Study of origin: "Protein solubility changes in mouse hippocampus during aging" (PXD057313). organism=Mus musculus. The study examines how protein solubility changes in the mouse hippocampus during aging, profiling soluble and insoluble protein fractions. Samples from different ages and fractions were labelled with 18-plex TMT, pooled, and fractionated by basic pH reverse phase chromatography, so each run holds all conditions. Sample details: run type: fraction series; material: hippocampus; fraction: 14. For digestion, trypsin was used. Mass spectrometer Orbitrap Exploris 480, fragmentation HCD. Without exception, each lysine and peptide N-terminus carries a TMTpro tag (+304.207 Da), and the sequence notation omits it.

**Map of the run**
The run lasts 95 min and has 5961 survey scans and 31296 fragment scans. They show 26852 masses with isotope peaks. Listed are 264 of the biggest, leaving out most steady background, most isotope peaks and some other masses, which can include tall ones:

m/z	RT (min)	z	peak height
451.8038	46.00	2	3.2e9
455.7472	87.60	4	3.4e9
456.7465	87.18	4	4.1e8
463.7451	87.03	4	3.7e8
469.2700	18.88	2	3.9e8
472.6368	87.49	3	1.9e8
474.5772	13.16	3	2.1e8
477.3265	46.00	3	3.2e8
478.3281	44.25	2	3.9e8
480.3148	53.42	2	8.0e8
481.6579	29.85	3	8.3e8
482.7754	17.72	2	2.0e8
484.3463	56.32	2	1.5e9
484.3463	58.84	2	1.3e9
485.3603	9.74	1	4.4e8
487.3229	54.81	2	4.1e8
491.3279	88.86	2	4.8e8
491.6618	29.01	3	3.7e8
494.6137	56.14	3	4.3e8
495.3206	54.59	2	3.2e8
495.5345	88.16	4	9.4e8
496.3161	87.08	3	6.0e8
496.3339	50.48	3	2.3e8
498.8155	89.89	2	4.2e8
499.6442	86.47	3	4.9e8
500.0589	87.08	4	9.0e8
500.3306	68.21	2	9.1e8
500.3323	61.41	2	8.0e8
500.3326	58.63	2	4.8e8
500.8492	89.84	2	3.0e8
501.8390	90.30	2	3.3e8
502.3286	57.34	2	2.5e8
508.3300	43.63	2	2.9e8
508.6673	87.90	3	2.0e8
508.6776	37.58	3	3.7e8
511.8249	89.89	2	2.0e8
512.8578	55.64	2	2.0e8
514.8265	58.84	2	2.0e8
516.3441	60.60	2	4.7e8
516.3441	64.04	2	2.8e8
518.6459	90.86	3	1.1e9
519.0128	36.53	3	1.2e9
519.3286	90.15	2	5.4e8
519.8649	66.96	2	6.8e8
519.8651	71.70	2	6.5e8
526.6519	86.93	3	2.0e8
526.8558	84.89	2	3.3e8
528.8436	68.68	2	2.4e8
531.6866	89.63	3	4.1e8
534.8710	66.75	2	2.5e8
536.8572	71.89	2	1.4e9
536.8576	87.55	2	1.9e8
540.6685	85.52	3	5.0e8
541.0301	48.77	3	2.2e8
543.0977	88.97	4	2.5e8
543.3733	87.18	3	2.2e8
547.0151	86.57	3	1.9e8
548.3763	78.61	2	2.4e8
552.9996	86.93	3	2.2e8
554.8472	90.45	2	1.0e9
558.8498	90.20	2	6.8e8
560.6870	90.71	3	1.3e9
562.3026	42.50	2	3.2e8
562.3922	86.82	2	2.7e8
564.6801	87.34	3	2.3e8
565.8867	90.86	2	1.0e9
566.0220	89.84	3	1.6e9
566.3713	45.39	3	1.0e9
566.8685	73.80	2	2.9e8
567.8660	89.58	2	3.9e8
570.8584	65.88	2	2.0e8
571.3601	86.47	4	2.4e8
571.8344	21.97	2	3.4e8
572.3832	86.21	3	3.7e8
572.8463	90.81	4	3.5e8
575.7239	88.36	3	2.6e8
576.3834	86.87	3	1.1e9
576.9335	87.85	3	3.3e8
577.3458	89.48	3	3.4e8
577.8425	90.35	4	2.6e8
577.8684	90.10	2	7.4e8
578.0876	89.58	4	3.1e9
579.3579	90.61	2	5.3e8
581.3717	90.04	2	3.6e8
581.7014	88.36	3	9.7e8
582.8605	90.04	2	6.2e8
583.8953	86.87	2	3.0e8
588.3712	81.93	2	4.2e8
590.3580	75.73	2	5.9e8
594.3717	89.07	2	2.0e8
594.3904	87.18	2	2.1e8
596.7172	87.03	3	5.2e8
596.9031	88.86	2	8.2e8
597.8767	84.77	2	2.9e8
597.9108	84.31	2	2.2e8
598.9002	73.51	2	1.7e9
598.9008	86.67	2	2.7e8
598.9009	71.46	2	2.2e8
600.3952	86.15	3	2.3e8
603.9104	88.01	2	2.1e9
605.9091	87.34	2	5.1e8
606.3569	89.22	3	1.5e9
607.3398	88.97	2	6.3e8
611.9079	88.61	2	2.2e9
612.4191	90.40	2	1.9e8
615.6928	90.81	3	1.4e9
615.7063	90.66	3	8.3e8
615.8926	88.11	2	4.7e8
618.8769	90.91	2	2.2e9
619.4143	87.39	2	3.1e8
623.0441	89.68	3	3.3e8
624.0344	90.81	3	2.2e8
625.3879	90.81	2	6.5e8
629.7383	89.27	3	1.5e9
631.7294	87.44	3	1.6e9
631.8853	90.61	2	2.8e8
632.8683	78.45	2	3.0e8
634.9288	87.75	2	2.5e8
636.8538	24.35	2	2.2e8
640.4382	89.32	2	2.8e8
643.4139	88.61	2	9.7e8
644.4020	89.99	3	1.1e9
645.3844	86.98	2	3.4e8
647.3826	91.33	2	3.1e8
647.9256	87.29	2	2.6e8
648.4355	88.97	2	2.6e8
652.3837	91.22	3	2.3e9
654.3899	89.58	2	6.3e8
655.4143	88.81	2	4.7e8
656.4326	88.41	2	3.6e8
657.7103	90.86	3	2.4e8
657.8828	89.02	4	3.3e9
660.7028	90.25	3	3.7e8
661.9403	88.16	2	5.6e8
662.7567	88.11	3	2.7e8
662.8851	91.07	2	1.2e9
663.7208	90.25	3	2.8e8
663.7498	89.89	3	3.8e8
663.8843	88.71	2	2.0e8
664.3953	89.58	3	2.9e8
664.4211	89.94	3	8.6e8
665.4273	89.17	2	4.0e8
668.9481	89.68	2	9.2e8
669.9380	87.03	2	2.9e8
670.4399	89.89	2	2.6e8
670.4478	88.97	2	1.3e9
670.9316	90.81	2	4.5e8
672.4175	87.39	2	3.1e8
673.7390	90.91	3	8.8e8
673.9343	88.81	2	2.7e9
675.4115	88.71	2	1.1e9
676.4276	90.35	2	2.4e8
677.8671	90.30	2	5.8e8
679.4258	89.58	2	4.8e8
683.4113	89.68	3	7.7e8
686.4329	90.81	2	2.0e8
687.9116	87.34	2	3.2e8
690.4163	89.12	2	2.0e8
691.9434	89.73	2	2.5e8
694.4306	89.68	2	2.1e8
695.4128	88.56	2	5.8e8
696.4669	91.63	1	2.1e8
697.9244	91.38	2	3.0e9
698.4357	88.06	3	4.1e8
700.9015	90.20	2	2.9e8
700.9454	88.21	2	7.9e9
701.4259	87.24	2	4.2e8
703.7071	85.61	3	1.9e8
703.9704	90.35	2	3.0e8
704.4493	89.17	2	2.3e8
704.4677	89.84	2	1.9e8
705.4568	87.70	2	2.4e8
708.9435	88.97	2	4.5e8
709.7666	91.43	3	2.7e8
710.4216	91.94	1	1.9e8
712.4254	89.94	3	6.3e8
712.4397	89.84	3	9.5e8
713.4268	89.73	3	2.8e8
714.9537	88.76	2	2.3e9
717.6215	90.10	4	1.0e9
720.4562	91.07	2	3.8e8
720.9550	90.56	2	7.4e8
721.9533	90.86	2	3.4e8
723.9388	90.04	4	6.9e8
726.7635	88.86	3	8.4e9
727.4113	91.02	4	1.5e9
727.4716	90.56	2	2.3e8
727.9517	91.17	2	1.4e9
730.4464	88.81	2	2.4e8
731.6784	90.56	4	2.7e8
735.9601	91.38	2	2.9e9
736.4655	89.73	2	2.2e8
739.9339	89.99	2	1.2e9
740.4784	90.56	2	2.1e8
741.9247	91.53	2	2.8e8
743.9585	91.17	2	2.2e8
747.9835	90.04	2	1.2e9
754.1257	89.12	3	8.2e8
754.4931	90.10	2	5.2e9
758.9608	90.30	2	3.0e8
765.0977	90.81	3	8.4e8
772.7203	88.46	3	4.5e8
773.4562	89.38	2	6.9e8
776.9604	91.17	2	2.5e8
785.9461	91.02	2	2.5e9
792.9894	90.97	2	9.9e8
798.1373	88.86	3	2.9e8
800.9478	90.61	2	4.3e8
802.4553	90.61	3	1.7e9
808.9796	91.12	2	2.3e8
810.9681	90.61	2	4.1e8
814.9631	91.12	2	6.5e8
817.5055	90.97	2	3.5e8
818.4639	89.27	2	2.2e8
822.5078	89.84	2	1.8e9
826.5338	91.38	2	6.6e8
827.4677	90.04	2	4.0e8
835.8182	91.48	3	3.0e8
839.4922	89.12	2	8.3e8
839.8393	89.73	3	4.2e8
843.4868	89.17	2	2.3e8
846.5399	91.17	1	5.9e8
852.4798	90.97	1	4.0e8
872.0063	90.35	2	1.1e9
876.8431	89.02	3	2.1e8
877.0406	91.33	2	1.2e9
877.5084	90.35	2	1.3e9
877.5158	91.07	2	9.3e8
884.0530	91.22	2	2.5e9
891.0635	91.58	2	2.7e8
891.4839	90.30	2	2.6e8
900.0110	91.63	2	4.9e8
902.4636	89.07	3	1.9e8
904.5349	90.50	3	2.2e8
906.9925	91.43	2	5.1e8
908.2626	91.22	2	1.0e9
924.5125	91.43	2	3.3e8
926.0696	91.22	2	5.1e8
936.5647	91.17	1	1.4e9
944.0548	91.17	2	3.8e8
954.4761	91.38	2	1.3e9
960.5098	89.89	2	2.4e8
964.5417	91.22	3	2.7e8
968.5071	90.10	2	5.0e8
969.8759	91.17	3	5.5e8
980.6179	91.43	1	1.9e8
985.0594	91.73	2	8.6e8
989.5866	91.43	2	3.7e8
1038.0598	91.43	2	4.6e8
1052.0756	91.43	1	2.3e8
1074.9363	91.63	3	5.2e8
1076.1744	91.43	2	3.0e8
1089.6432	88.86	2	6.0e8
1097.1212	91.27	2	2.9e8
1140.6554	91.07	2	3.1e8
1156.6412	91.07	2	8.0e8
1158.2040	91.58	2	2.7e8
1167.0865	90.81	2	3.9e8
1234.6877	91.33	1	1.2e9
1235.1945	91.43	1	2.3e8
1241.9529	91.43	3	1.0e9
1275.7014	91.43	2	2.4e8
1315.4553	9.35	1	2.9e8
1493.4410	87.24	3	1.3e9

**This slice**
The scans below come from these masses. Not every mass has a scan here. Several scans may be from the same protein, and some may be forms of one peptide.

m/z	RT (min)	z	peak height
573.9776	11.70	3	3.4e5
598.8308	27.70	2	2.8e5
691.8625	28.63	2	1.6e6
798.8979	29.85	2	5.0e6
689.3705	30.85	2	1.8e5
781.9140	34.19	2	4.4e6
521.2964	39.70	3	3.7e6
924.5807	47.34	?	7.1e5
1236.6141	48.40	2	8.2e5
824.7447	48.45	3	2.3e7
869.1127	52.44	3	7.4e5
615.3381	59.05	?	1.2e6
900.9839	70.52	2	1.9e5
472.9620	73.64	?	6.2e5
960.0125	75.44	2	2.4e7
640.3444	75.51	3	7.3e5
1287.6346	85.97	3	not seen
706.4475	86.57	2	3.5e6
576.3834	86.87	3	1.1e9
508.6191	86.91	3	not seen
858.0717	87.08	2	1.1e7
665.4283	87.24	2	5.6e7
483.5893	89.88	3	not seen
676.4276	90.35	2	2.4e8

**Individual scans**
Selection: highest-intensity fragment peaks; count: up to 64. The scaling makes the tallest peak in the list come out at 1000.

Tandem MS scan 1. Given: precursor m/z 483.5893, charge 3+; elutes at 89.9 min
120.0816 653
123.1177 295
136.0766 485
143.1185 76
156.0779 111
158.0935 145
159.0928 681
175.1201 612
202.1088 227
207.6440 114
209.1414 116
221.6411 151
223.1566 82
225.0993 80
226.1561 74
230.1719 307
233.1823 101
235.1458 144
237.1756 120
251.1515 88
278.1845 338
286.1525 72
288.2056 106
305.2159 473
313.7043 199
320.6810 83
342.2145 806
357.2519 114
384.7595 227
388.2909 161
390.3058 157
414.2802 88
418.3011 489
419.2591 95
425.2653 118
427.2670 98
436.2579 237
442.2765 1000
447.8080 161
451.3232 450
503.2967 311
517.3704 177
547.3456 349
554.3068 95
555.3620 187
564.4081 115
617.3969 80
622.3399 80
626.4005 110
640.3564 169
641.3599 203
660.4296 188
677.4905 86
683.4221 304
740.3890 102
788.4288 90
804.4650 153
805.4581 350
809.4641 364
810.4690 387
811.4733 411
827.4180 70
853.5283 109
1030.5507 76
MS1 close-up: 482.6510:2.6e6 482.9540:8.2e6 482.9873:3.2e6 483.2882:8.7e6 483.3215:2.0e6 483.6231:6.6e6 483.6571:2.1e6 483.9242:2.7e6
Annotation: y1-NH3+ (158.0935); Imm-W (159.0928); y1+ (175.1201); y2+ (288.2056); whole tag (305.2159); y3+ (425.2653); b1+ (436.2579); y4+ (554.3068); b2+ (622.3399); y5+ (740.3890); y6+ (827.4180)
Putative IDs:
1. MWSWEHIR (prob. 99%)

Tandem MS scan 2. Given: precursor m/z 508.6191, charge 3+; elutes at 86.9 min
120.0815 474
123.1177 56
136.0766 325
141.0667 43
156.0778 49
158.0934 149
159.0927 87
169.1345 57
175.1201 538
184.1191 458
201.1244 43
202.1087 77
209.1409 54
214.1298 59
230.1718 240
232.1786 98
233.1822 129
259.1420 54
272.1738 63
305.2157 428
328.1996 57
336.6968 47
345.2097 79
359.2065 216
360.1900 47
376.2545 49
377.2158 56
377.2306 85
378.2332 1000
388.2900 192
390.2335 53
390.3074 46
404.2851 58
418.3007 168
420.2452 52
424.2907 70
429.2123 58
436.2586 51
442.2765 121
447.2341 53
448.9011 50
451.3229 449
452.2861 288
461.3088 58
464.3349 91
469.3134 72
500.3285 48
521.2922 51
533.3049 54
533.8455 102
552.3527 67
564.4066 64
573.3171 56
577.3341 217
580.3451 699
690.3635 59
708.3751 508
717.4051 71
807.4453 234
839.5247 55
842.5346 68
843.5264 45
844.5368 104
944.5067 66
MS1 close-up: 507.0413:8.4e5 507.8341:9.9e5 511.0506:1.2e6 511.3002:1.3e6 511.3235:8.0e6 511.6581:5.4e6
Annotation: Imm-F (120.0815); y1-NH3+ (158.0934); y1+ (175.1201); y2-NH3+ (259.1420); whole tag (305.2157); b3++ (359.2065); y3-NH3+ (360.1900); y3+ (377.2158); a1+ (424.2907); b1+ (452.2861); a2+ (552.3527); y5+ (577.3341); b2+ (580.3451); y6-H2O+ (690.3635); y6+ (708.3751); b3+ (717.4051); y7+ (807.4453); y8+ (944.5067)
Putative IDs:
1. FQHVMSITTR (prob. 99%)

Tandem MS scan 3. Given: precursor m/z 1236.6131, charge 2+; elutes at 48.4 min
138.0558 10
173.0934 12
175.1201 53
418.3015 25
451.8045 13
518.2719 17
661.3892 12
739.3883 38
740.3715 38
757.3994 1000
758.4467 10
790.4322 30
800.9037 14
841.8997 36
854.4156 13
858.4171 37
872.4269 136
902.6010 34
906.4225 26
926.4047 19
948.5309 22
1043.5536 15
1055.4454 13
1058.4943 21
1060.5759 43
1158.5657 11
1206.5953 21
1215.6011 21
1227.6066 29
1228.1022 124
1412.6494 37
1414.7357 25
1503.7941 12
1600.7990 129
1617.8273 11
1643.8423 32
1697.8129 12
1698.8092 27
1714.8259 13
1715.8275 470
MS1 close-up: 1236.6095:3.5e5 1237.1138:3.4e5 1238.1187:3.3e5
Annotation: y1+ (175.1201); b1+ (418.3015); y5+ (518.2719); b4+ (661.3892); y8-H2O+ (739.3883); y8-NH3+ (740.3715); y8+ (757.3994); b5+ (790.4322); b13++ (800.9037); y17++ (841.8997); y9-H2O+ (854.4156); b14++ (858.4171); y9+ (872.4269); y18++ (906.4225); b8-NH3+ (1043.5536); y11+ (1058.4943); b8+ (1060.5759); precursor-H2O++ (1227.6066); precursor-NH3++ (1228.1022); y14+ (1412.6494); b11+ (1414.7357); b13+ (1600.7990); b14-H2O+ (1697.8129); b14-NH3+ (1698.8092); b14+ (1715.8275)
Putative IDs:
1. IGGEEGGRPQEADDPAAGSQAR (prob. 90%)

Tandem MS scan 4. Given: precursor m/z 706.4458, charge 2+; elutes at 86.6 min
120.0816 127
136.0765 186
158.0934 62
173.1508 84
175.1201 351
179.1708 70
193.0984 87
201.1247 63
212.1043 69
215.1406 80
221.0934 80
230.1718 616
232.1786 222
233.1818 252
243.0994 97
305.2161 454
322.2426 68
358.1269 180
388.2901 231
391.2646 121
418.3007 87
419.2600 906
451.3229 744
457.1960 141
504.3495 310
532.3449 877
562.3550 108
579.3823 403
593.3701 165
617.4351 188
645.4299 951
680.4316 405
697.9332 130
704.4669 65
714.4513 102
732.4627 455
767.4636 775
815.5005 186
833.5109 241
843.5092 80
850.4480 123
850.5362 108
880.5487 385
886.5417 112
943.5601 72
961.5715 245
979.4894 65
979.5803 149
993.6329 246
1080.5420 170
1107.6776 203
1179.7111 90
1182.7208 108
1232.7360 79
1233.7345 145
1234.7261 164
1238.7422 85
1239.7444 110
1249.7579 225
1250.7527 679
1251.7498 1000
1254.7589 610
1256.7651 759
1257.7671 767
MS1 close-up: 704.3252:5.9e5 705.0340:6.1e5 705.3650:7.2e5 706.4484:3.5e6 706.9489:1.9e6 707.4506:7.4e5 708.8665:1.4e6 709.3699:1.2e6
Annotation: internal LS (201.1247); whole tag (305.2161); a1+ (391.2646); b1+ (419.2600); y1+ (451.3229); a2+ (504.3495); b2+ (532.3449); y2-NH3+ (562.3550); y2+ (579.3823); a3+ (617.4351); b3+ (645.4299); y3+ (680.4316); precursor-NH3++ (697.9332); a4+ (704.4669); b4-H2O+ (714.4513); b4+ (732.4627); y4+ (767.4636); b5-H2O+ (815.5005); b5+ (833.5109); y5+ (880.5487); b6-H2O+ (943.5601); b6+ (961.5715); y6+ (993.6329)
Putative IDs:
1. NLLSTQK (prob. 99%)

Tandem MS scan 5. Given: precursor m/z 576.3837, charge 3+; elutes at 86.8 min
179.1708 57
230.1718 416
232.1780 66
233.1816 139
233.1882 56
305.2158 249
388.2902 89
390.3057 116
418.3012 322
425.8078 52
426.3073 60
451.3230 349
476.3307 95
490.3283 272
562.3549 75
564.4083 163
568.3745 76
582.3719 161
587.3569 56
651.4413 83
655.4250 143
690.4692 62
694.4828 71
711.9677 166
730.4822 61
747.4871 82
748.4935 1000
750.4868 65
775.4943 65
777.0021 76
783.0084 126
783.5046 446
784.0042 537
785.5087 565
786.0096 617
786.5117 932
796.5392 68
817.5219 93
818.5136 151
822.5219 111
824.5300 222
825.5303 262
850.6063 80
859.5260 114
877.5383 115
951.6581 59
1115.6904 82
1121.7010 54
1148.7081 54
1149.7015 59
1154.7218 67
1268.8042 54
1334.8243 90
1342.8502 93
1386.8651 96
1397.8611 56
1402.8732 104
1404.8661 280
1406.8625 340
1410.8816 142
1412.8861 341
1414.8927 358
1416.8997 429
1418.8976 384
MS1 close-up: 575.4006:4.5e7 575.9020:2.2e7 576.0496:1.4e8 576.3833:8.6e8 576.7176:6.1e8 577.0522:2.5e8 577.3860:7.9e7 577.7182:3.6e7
Annotation: whole tag (305.2158); a1+ (390.3057); b1+ (418.3012); b2++ (425.8078); y1+ (451.3230); b3++ (490.3283); y2+ (564.4083); b5++ (582.3719); y3+ (651.4413); y6++ (655.4250); y4-H2O+ (730.4822); y4+ (748.4935); b2+ (850.6063); y5-H2O+ (859.5260); y5+ (877.5383); a3+ (951.6581)
Putative IDs:
1. LKEPSIK (prob. 55%)
2. LKEPSLK (prob. 40%)
I/L variants: identical fragment masses.

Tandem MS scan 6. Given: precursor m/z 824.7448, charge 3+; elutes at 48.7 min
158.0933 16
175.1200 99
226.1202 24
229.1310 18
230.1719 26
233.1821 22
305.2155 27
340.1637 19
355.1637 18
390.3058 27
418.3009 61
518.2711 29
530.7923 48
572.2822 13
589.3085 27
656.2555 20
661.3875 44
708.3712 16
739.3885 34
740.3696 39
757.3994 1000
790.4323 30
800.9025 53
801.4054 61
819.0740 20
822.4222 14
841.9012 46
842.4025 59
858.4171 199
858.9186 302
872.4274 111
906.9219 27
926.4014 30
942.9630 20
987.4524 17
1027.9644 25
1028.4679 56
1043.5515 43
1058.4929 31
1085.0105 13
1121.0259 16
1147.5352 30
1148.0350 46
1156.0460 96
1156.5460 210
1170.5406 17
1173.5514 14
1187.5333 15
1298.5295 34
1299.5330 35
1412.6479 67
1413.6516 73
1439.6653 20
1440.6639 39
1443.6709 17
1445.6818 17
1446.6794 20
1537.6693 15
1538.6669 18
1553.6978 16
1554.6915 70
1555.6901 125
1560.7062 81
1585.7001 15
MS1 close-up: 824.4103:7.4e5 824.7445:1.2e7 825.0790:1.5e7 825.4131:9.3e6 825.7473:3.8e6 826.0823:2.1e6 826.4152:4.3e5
The same neutral mass as scan 3, in a different charge state and at about the same time. Recurring here: that scan's b14++, y1+, y5+, y8+, y9+, y11+, y14+ and y17++.
Annotation: y1-NH3+ (158.0933); y1+ (175.1200); internal PQ (226.1202); y2-NH3+ (229.1310); whole tag (305.2155); internal PQE (355.1637); a1+ (390.3058); b1+ (418.3009); y5+ (518.2711); b8++ (530.7923); y6-NH3+ (572.2822); y6+ (589.3085); internal PQEADD (656.2555); b4+ (661.3875); y8-H2O+ (739.3885); y8-NH3+ (740.3696); y8+ (757.3994); b5+ (790.4323); b13++ (800.9025); b13++ M+1 (801.4054); precursor-NH3+++ (819.0740); y17++ (841.9012); y17++ M+1 (842.4025); b14++ (858.4171); b14++ M+1 (858.9186); y9+ (872.4274); y10+ (987.4524); y21++ (1027.9644); y21++ M+1 (1028.4679); b8-NH3+ (1043.5515); y11+ (1058.4929); y12+ (1187.5333); y14+ (1412.6479); y14+ M+1 (1413.6516)
Putative IDs:
1. IGGEEGGRPQEADDPAAGSQAR (prob. 99%)

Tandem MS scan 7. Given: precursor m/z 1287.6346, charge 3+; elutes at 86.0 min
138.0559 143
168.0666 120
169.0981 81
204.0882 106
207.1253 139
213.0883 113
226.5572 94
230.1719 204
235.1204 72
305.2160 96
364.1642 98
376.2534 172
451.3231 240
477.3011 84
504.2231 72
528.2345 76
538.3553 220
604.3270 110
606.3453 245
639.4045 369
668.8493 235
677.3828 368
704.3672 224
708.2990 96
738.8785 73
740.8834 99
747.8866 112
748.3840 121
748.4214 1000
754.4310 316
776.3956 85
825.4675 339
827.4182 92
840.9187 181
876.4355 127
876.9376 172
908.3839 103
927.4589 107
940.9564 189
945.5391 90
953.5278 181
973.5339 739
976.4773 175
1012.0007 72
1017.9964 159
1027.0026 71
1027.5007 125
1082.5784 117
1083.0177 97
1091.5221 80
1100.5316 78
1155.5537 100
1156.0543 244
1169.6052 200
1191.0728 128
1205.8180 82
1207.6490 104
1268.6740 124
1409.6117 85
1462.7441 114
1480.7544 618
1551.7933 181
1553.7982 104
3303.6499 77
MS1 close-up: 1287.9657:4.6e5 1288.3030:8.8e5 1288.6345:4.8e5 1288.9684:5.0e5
Annotation: internal AP (169.0981); internal PH-CO (207.1253); internal PD (213.0883); internal PH (235.1204); whole tag (305.2160); internal PHE (364.1642); b1+ (376.2534); y1+ (451.3231); b2+ (477.3011); internal PDVSE (528.2345); y2+ (538.3553); b9++ (604.3270); b3+ (606.3453); y3+ (639.4045); b10++ (668.8493); b4+ (677.3828); b11++ (704.3672); b12-H2O++ (738.8785); y11++ (740.8834); b12++ (747.8866); b12++ M+1 (748.3840); b5+ (748.4214); y4+ (754.4310); b13++ (776.3956); y5+ (825.4675); b14++ (840.9187); b15++ (876.4355); b15++ M+1 (876.9376); b16++ (940.9564); a7+ (945.5391); y6+ (953.5278); b7+ (973.5339); b17++ (976.4773); b18-H2O++ (1017.9964); b18++ (1027.0026); b18++ M+1 (1027.5007); y7+ (1082.5784); b19-NH3++ (1083.0177); b19++ (1091.5221); b20++ (1155.5537); b20++ M+1 (1156.0543); y8+ (1169.6052); b21++ (1191.0728); b9+ (1207.6490); y9+ (1268.6740); y11-H2O+ (1462.7441); y11+ (1480.7544); b13+ (1551.7933)
Putative IDs:
1. ATEAAPQPHEASGEAEATEQAPDVSEQADTSK (prob. 99%)

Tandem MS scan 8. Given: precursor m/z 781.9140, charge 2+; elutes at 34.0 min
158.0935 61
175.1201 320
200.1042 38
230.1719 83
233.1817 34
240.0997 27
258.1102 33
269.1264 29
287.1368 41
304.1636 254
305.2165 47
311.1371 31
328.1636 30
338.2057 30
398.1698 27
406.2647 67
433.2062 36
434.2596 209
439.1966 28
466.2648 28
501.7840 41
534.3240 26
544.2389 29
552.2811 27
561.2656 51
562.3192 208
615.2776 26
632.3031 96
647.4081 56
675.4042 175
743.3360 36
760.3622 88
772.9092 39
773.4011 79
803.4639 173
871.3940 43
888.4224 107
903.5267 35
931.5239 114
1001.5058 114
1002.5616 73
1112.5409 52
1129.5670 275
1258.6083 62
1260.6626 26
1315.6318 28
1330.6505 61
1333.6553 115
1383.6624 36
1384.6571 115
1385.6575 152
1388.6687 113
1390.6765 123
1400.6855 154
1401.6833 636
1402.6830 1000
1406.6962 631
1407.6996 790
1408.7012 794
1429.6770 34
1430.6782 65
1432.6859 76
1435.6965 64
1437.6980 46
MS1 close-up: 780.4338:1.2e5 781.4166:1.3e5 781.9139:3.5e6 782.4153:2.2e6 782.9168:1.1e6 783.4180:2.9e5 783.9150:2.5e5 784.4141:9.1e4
Annotation: y1-NH3+ (158.0935); y1+ (175.1201); y2-NH3+ (287.1368); y2+ (304.1636); whole tag (305.2165); internal QQA (328.1636); a1+ (406.2647); y3+ (433.2062); b1+ (434.2596); a2+ (534.3240); y4-NH3+ (544.2389); y4+ (561.2656); b2+ (562.3192); y5-NH3+ (615.2776); y5+ (632.3031); a3+ (647.4081); b3+ (675.4042); y6-NH3+ (743.3360); y6+ (760.3622); precursor-H2O++ (772.9092); precursor-NH3++ (773.4011); b4+ (803.4639); y7-NH3+ (871.3940); y7+ (888.4224); a5+ (903.5267); b5+ (931.5239); y8+ (1001.5058); b6+ (1002.5616); y9-NH3+ (1112.5409); y9+ (1129.5670)
Putative IDs:
1. EQLQQAQEER (prob. 99%)

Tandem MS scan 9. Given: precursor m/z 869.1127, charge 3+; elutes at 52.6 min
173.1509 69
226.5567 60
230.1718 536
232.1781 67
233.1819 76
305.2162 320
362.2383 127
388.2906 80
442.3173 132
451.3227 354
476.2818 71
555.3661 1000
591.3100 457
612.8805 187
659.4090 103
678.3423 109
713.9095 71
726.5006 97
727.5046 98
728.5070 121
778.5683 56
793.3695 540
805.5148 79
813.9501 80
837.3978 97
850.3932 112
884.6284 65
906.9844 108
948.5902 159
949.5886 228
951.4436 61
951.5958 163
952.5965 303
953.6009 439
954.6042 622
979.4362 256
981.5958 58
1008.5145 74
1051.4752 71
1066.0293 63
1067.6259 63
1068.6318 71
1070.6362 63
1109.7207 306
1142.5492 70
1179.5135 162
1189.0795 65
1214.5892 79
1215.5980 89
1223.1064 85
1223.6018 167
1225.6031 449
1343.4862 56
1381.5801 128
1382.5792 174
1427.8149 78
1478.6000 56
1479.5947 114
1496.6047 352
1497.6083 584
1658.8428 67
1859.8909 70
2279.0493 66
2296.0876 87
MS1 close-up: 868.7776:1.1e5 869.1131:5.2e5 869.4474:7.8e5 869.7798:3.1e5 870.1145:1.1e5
Annotation: whole tag (305.2162); b1+ (362.2383); y2++ (442.3173); y1+ (451.3227); b2+ (476.2818); y4++ (555.3661); b3+ (591.3100); y5++ (612.8805); internal PEK (659.4090); b4+ (678.3423); y7++ (713.9095); b5+ (793.3695); y9++ (813.9501); b6+ (850.3932); y11++ (906.9844); a7+ (951.4436); b7+ (979.4362); y4+ (1109.7207); b9+ (1179.5135); b11+ (1381.5801); b11+ M+1 (1382.5792); b12-H2O+ (1478.6000); b12+ (1496.6047); b12+ M+1 (1497.6083)
Putative IDs:
1. GNDSDGEAESDDPEKK (prob. 99%)

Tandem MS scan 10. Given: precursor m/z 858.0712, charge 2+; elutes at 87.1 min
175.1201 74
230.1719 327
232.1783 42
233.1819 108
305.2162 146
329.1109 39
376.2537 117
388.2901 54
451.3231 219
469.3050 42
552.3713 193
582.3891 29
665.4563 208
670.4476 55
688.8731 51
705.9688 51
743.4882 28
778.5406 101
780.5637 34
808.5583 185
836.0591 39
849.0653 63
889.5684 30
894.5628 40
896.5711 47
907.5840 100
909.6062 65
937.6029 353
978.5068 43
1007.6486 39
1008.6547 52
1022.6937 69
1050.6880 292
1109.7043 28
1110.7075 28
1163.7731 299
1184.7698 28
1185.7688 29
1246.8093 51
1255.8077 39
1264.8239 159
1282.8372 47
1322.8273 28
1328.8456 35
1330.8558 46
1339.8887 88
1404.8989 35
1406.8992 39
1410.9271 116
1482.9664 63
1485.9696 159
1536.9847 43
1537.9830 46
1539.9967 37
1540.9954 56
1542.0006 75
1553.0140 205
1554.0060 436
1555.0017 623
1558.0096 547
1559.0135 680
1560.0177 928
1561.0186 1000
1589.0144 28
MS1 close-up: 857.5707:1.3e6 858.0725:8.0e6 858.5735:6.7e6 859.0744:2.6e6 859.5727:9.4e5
Annotation: whole tag (305.2162); b1+ (376.2537); y1+ (451.3231); y2+ (552.3713); b5++ (582.3891); y3+ (665.4563); y6++ (670.4476); y4+ (778.5406); a2+ (780.5637); b2+ (808.5583); precursor-H2O++ (849.0653); y5-H2O+ (889.5684); y5+ (907.5840); a3+ (909.6062); b3+ (937.6029); a4+ (1022.6937); b4+ (1050.6880); b5+ (1163.7731); b6-H2O+ (1246.8093); b6+ (1264.8239); y6+ (1339.8887)
Putative IDs:
1. AKEILTK (prob. 75%)
2. AKELLTK (prob. 20%)
I/L variants: identical fragment masses.

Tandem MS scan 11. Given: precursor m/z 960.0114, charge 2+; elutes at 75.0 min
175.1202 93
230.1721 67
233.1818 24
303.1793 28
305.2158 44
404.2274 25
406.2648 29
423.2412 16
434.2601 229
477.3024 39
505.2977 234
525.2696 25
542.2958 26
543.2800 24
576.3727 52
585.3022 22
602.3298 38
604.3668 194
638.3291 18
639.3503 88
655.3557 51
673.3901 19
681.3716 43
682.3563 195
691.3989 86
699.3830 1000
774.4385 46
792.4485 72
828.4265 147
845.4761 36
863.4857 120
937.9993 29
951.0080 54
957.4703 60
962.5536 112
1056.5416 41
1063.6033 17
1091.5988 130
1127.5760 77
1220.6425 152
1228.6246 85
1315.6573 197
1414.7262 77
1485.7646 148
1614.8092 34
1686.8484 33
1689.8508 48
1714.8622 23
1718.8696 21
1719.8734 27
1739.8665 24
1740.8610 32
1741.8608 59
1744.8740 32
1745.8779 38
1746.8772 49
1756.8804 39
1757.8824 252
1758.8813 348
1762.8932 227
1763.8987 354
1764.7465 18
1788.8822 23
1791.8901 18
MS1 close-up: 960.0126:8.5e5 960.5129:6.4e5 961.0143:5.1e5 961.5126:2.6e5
Annotation: y1+ (175.1202); y2+ (303.1793); whole tag (305.2158); y3+ (404.2274); a1+ (406.2648); b1+ (434.2601); a2+ (477.3024); b2+ (505.2977); internal PPTTQ (525.2696); a3+ (576.3727); y5-NH3+ (585.3022); y5+ (602.3298); b3+ (604.3668); b4-H2O+ (673.3901); y6-H2O+ (681.3716); y6-NH3+ (682.3563); b4+ (691.3989); y6+ (699.3830); b5-H2O+ (774.4385); b5+ (792.4485); y7+ (828.4265); b6-H2O+ (845.4761); b6+ (863.4857); precursor-H2O++ (951.0080); y8+ (957.4703); b7+ (962.5536); y9+ (1056.5416); a8+ (1063.6033); b8+ (1091.5988); y10+ (1127.5760); b9+ (1220.6425); y11+ (1228.6246); y12+ (1315.6573); y14+ (1485.7646)
Putative IDs:
1. EAVSTAVEEPPTTQR (prob. 99%)

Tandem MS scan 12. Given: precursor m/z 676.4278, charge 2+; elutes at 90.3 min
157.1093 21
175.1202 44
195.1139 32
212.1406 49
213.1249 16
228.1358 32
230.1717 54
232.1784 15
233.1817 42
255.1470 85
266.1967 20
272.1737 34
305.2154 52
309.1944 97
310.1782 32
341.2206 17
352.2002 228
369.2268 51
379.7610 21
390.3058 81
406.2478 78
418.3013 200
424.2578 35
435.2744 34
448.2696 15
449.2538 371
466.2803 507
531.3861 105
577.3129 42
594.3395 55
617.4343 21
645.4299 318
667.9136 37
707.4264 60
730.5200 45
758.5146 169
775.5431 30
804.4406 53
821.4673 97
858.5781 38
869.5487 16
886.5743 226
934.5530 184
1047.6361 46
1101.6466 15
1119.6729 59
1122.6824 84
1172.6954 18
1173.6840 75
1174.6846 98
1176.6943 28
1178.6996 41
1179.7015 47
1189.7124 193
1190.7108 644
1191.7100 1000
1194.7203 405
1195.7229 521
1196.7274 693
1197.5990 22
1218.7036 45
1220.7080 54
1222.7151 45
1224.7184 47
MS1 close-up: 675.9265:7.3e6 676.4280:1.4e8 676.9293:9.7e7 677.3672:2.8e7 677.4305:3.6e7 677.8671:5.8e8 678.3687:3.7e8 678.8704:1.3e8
Annotation: y1-H2O+ (157.1093); y1+ (175.1202); y2-NH3+ (255.1470); y2+ (272.1737); whole tag (305.2154); internal LNI (341.2206); y3-NH3+ (352.2002); y3+ (369.2268); a1+ (390.3058); b1+ (418.3013); y4-H2O+ (448.2696); y4-NH3+ (449.2538); y4+ (466.2803); b2+ (531.3861); y5-NH3+ (577.3129); y5+ (594.3395); a3+ (617.4343); b3+ (645.4299); precursor-NH3++ (667.9136); y6+ (707.4264); a4+ (730.5200); b4+ (758.5146); y7-NH3+ (804.4406); y7+ (821.4673); a5+ (858.5781); b5-NH3+ (869.5487); b5+ (886.5743); y8+ (934.5530)
Putative IDs:
1. LLNIQPPPR (prob. 99%)

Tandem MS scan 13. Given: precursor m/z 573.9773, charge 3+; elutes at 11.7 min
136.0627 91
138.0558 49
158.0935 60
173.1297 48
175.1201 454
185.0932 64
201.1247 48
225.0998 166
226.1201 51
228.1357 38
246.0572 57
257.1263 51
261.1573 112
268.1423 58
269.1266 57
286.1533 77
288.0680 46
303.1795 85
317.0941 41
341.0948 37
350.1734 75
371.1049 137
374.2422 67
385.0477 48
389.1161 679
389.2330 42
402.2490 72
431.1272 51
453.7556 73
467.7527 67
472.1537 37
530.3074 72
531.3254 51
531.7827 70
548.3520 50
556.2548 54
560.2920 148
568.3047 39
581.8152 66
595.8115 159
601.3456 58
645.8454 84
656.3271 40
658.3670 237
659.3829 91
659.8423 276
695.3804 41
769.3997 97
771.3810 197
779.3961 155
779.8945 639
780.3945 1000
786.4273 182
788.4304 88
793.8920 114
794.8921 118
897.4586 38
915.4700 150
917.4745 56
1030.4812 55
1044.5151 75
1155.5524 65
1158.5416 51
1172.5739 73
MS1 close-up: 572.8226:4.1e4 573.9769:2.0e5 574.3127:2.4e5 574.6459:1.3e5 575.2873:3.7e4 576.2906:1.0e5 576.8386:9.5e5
Annotation: y1-NH3+ (158.0935); y1+ (175.1201); internal QGA (257.1263); y2-NH3+ (286.1533); y2+ (303.1795); y3+ (402.2490); b5++ (467.7527); y4+ (530.3074); b2-NH3+ (531.3254); b6++ (531.7827); b2+ (548.3520); b7++ (560.2920); precursor-NH3+++ (568.3047); b8++ (595.8115); y5+ (601.3456); y11-NH3++ (656.3271); y6+ (658.3670); b3-NH3+ (659.3829); b9++ (659.8423); y7-NH3+ (769.3997); y7+ (786.4273); b4-NH3+ (788.4304); y8-H2O+ (897.4586); y8+ (915.4700); b5-NH3+ (917.4745); y9+ (1044.5151); y10-NH3+ (1155.5524); y10+ (1172.5739)
Putative IDs:
1. SRQEEQGAQVQR (prob. 99%)

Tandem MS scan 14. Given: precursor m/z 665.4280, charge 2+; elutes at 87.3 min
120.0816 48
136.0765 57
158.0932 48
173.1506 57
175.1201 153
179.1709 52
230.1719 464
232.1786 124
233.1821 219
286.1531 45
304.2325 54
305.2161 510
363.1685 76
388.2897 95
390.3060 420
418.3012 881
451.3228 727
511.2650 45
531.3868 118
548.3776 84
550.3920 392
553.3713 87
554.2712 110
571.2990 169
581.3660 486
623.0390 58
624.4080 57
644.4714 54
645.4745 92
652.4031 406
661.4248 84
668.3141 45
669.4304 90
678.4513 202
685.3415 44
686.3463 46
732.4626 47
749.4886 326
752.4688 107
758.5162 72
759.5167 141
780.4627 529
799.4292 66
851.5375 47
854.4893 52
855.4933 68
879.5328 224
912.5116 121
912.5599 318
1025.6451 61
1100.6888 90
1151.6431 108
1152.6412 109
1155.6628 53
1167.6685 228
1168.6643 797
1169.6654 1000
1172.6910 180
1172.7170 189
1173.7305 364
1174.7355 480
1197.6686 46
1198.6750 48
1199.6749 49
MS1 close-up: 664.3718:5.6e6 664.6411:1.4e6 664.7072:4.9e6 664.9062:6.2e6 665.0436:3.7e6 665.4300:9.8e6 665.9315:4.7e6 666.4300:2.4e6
Annotation: none made
Putative IDs: none found

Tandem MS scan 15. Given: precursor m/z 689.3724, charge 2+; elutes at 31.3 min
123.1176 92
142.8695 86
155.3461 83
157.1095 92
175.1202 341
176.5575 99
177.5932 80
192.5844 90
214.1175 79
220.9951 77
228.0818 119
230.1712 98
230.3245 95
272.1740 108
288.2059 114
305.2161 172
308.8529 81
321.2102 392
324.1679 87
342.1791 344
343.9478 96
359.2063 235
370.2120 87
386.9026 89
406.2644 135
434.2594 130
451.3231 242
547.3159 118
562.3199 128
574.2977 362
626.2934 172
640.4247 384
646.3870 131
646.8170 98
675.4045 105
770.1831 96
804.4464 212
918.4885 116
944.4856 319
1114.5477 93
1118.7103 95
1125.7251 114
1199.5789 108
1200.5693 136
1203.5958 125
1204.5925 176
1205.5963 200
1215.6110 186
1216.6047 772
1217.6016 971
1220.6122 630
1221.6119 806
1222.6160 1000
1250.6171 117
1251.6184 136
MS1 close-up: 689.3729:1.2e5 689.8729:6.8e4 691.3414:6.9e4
Annotation: y1-H2O+ (157.1095); y1+ (175.1202); whole tag (305.2161); y3-NH3+ (342.1791); y3+ (359.2063); a1+ (406.2644); b1+ (434.2594); b2+ (562.3199); y5+ (574.2977); b3+ (675.4045); b4+ (804.4464); b5+ (918.4885); y8+ (944.4856)
Putative IDs:
1. EQLENTPSR (prob. 99%)

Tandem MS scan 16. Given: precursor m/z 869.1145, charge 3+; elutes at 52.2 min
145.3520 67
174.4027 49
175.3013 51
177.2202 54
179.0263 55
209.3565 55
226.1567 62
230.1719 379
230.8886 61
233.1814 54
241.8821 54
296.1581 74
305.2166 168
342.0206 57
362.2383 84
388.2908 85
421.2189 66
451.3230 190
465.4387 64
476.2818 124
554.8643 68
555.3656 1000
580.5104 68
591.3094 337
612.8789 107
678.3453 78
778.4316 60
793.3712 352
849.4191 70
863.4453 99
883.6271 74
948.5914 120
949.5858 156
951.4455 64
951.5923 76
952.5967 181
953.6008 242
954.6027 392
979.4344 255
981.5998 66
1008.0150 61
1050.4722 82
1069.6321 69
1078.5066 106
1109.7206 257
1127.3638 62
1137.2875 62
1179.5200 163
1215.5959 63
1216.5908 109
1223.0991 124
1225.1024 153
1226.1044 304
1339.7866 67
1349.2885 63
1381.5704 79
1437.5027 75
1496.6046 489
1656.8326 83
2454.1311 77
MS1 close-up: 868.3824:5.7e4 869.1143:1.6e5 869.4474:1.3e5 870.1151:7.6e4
Same precursor as scan 9 and at about the same time. Recurring here: scan 9's b7+, b9+, b11+, b12+, y1+, y4+, y4++ and y5++.
Annotation: whole tag (305.2166); b1+ (362.2383); y1+ (451.3230); b2+ (476.2818); y4++ (555.3656); b3+ (591.3094); y5++ (612.8789); b4+ (678.3453); y8++ (778.4316); b5+ (793.3712); y2+ (883.6271); a7+ (951.4455); b7+ (979.4344); y13++ (1008.0150); b8+ (1050.4722); y4+ (1109.7206); b9+ (1179.5200); y6+ (1339.7866); b11+ (1381.5704); b12+ (1496.6046)
Putative IDs:
1. GNDSDGEAESDDPEKK (prob. 99%)

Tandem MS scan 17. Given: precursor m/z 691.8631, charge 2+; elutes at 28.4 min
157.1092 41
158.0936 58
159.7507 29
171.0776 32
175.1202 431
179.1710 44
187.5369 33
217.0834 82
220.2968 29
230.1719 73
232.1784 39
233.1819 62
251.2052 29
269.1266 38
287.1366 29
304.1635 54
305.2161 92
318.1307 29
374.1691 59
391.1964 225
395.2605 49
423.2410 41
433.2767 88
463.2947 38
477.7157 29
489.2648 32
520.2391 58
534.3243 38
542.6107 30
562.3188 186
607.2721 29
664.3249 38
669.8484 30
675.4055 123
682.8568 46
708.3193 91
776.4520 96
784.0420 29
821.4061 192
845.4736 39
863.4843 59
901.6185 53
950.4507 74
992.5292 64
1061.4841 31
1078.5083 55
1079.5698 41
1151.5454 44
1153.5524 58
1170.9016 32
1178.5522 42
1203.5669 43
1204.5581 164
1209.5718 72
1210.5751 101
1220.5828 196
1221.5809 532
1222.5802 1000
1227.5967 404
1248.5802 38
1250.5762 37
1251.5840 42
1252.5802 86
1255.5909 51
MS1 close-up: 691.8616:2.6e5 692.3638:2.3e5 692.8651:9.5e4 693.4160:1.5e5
Annotation: y1-H2O+ (157.1092); y1-NH3+ (158.0936); y1+ (175.1202); y2-NH3+ (287.1366); y2+ (304.1635); whole tag (305.2161); internal TSE (318.1307); y3-NH3+ (374.1691); y3+ (391.1964); b1+ (433.2767); y4+ (520.2391); a2+ (534.3243); b2+ (562.3188); y5+ (607.2721); b3+ (675.4055); precursor-H2O++ (682.8568); y6+ (708.3193); b4+ (776.4520); y7+ (821.4061); b5-H2O+ (845.4736); b5+ (863.4843); y8+ (950.4507); b6+ (992.5292); b7+ (1079.5698)
Putative IDs:
1. QELTSESER (prob. 99%)

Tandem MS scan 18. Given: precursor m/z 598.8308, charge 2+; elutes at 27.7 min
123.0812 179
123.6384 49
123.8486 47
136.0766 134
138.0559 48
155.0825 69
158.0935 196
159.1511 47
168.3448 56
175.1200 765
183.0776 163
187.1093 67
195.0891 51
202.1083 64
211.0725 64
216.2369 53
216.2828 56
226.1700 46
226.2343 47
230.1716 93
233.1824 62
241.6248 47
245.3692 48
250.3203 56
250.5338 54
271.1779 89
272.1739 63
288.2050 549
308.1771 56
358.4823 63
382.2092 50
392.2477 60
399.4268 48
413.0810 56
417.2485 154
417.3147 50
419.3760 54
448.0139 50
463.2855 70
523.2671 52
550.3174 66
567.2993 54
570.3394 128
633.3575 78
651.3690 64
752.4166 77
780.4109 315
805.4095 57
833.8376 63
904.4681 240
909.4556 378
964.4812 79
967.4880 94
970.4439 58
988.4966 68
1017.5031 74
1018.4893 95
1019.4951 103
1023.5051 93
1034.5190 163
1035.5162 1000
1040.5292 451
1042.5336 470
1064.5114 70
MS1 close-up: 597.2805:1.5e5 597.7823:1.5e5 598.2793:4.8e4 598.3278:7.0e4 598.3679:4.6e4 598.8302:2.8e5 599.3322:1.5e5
Annotation: y1-NH3+ (158.0935); y1+ (175.1200); y2-NH3+ (271.1779); y2+ (288.2050); b1+ (392.2477); y3+ (417.2485); b2+ (463.2855); b3+ (550.3174); b4-H2O+ (633.3575); b4+ (651.3690); a5+ (752.4166); b5+ (780.4109); y7+ (805.4095); b6+ (909.4556)
Putative IDs:
1. SASTEELR (prob. 99%)

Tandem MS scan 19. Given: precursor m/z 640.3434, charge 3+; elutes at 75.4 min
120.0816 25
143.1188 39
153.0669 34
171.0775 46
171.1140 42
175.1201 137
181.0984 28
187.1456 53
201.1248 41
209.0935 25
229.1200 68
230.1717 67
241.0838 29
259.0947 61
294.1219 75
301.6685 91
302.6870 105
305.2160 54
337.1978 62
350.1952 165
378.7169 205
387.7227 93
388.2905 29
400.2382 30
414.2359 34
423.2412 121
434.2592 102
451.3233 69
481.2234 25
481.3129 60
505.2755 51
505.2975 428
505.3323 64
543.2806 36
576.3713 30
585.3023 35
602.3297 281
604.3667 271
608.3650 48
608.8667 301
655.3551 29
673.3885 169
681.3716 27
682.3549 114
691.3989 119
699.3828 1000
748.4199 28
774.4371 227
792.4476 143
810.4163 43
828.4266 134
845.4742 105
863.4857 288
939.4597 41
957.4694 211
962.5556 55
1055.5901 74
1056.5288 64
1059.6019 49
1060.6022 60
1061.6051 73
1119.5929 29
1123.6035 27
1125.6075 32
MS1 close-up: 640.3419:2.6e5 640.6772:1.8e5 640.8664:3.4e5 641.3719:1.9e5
The same neutral mass as scan 11, in a different charge state and at about the same time. Shared peaks include that scan's b5+, b6+, b7+, y1+, y5+, y6+, y7+ and y8+.
Annotation: internal AV-CO (143.1188); internal AV (171.1140); y1+ (175.1201); internal VE-CO (201.1248); internal VE (229.1200); internal EE-H2O (241.0838); internal EE (259.0947); y5++ (301.6685); whole tag (305.2160); y6++ (350.1952); b1+ (434.2592); y4+ (505.2755); b2+ (505.2975); a3+ (576.3713); y5-NH3+ (585.3023); y5+ (602.3297); b3+ (604.3667); b4-H2O+ (673.3885); y6-H2O+ (681.3716); y6-NH3+ (682.3549); b4+ (691.3989); y6+ (699.3828); b5-H2O+ (774.4371); b5+ (792.4476); y7-H2O+ (810.4163); y7+ (828.4266); b6-H2O+ (845.4742); b6+ (863.4857); y8-H2O+ (939.4597); y8+ (957.4694); b7+ (962.5556)
Putative IDs:
1. EAVSTAVEEPPTTQR (prob. 99%)

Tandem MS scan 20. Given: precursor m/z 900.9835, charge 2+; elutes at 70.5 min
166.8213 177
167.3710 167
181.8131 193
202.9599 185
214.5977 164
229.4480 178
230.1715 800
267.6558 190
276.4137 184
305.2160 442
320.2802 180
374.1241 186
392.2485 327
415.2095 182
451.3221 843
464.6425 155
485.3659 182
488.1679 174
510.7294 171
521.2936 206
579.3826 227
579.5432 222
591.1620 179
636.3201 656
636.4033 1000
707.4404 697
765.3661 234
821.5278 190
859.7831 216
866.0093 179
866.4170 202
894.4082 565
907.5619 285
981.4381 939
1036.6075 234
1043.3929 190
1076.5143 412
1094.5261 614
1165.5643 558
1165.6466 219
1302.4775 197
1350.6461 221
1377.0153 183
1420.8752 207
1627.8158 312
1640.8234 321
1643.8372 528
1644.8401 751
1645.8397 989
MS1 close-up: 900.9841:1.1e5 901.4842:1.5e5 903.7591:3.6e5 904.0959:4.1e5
Annotation: whole tag (305.2160); internal EDE (374.1241); b1+ (392.2485); y1+ (451.3221); b2+ (521.2936); y2+ (579.3826); b3+ (636.3201); y3+ (636.4033); y4+ (707.4404); b4+ (765.3661); a5+ (866.4170); b5+ (894.4082); y6+ (907.5619); b6+ (981.4381); y7+ (1036.6075); b7-H2O+ (1076.5143); b7+ (1094.5261); b8+ (1165.5643); y8+ (1165.6466); b10+ (1350.6461)
Putative IDs:
1. SEDEESLAGQK (prob. 99%)

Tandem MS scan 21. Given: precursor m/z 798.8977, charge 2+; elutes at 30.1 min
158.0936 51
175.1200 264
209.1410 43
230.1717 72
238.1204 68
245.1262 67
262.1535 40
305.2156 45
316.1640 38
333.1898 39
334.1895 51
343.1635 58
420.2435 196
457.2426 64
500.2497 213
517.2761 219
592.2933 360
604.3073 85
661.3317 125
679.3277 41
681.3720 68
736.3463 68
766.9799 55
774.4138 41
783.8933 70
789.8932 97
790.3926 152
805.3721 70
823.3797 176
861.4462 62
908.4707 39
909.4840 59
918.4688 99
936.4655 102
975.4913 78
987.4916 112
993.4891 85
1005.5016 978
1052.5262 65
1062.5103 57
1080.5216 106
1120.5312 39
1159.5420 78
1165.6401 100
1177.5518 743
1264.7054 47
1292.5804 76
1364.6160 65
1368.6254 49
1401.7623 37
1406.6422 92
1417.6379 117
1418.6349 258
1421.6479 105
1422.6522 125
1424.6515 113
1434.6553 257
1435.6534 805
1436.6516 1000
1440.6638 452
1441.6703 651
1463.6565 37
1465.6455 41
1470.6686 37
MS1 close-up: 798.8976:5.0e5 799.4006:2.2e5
Annotation: y1-NH3+ (158.0936); y1+ (175.1200); y2-NH3+ (245.1262); y2+ (262.1535); whole tag (305.2156); y3-NH3+ (316.1640); y3+ (333.1898); internal SPSA (343.1635); b1+ (420.2435); y5-NH3+ (500.2497); y5+ (517.2761); b3+ (592.2933); y6+ (604.3073); y7+ (661.3317); b4+ (679.3277); b5+ (736.3463); y8+ (774.4138); precursor-H2O++ (789.8932); precursor-H2O++ M+1 (790.3926); b6-H2O+ (805.3721); b6+ (823.3797); y9+ (861.4462); a7+ (908.4707); y10+ (918.4688); b7+ (936.4655); y11-H2O+ (987.4916); b8+ (993.4891); y11+ (1005.5016); a9+ (1052.5262); b9-H2O+ (1062.5103); b9+ (1080.5216); y12+ (1120.5312)
Putative IDs:
1. DGDSGSLGSPSASR (prob. 99%)

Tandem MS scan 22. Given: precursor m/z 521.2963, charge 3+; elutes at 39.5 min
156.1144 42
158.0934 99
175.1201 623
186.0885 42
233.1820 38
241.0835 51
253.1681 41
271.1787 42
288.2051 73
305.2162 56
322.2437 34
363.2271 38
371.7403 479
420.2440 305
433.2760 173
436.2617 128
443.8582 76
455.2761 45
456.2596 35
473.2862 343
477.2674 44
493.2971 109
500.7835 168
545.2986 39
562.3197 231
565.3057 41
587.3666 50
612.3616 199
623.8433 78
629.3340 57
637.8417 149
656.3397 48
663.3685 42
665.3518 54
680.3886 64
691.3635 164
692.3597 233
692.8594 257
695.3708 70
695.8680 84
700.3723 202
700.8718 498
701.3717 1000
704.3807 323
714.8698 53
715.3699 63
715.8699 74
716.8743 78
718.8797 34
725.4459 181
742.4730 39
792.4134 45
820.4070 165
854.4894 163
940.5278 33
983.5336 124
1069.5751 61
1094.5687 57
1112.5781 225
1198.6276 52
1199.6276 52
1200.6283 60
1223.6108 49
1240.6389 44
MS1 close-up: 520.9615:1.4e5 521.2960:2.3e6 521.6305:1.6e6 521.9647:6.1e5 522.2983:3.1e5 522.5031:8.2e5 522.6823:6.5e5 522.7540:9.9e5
Annotation: y1-NH3+ (158.0934); y1+ (175.1201); internal GQ (186.0885); y2-NH3+ (271.1787); y2+ (288.2051); whole tag (305.2162); y6-NH3++ (363.2271); y6++ (371.7403); b1+ (433.2760); y7++ (436.2617); y4-H2O+ (455.2761); y4-NH3+ (456.2596); y4+ (473.2862); y8++ (500.7835); b6++ (545.2986); b2+ (562.3197); y9++ (565.3057); y5-NH3+ (612.3616); b8-NH3++ (629.3340); b8++ (637.8417); a3+ (663.3685); b3+ (691.3635); y6-NH3+ (725.4459); y6+ (742.4730); a4+ (792.4134); b4+ (820.4070); y7-NH3+ (854.4894); y8-NH3+ (983.5336); y9-NH3+ (1112.5781)
Putative IDs:
1. QEEELRGQIR (prob. 99%)

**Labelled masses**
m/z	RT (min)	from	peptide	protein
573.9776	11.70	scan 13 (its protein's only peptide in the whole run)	SRQEEQGAQVQR	Calcoco1 (rests on one peptide)
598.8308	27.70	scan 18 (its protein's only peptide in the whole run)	SASTEELR	Kank1 (rests on one peptide)
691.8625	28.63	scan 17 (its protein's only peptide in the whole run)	QELTSESER	Ak5 (rests on one peptide)
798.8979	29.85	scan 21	DGDSGSLGSPSASR	Smpd3
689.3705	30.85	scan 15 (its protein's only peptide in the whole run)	EQLENTPSR	Ccnt2 (rests on one peptide)
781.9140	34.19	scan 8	EQLQQAQEER	Gripap1
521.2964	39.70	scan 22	QEEELRGQIR	Gripap1
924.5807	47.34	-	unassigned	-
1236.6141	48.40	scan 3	IGGEEGGRPQEADDPAAGSQAR	Smpd3
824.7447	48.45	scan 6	IGGEEGGRPQEADDPAAGSQAR	Smpd3
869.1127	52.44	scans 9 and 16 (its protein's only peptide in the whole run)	GNDSDGEAESDDPEKK	Vps4b (rests on one peptide)
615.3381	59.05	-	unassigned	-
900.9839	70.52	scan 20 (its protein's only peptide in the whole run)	SEDEESLAGQK	Mcrs1 (rests on one peptide)
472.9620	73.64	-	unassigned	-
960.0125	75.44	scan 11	EAVSTAVEEPPTTQR	Ank2
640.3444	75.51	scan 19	EAVSTAVEEPPTTQR	Ank2
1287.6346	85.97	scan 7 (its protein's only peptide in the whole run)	ATEAAPQPHEASGEAEATEQAPDVSEQADTSK	Ccar2 (rests on one peptide)
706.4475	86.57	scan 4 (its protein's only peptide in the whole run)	NLLSTQK	Rnf112 (rests on one peptide)
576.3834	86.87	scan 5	LKEPSIK (I or L uncertain)	a variant or close relative of Dnm1
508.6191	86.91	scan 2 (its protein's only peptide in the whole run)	FQHVMSITTR	Mrs2 (rests on one peptide)
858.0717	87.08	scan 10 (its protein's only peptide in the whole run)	AKEILTK (I or L uncertain)	Ppp2cb (or a close relative) (rests on one peptide)
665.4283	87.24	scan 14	unassigned	-
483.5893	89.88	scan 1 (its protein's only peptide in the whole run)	MWSWEHIR	Vps13a (rests on one peptide)
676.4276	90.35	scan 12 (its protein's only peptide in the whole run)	LLNIQPPPR	Ndufs2 (rests on one peptide)

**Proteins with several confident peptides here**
- Scans 3, 6 and 21: 2 peptides of Sphingomyelin phosphodiesterase 3 (Smpd3, Q9JJY3). These scans cover residues 245-266 and 284-297 of its 655 residues.
- Scans 8 and 22: 2 peptides of GRIP1-associated protein 1 (Gripap1, Q8VD04). These scans cover residues 448-457 and 535-544 of its 806 residues.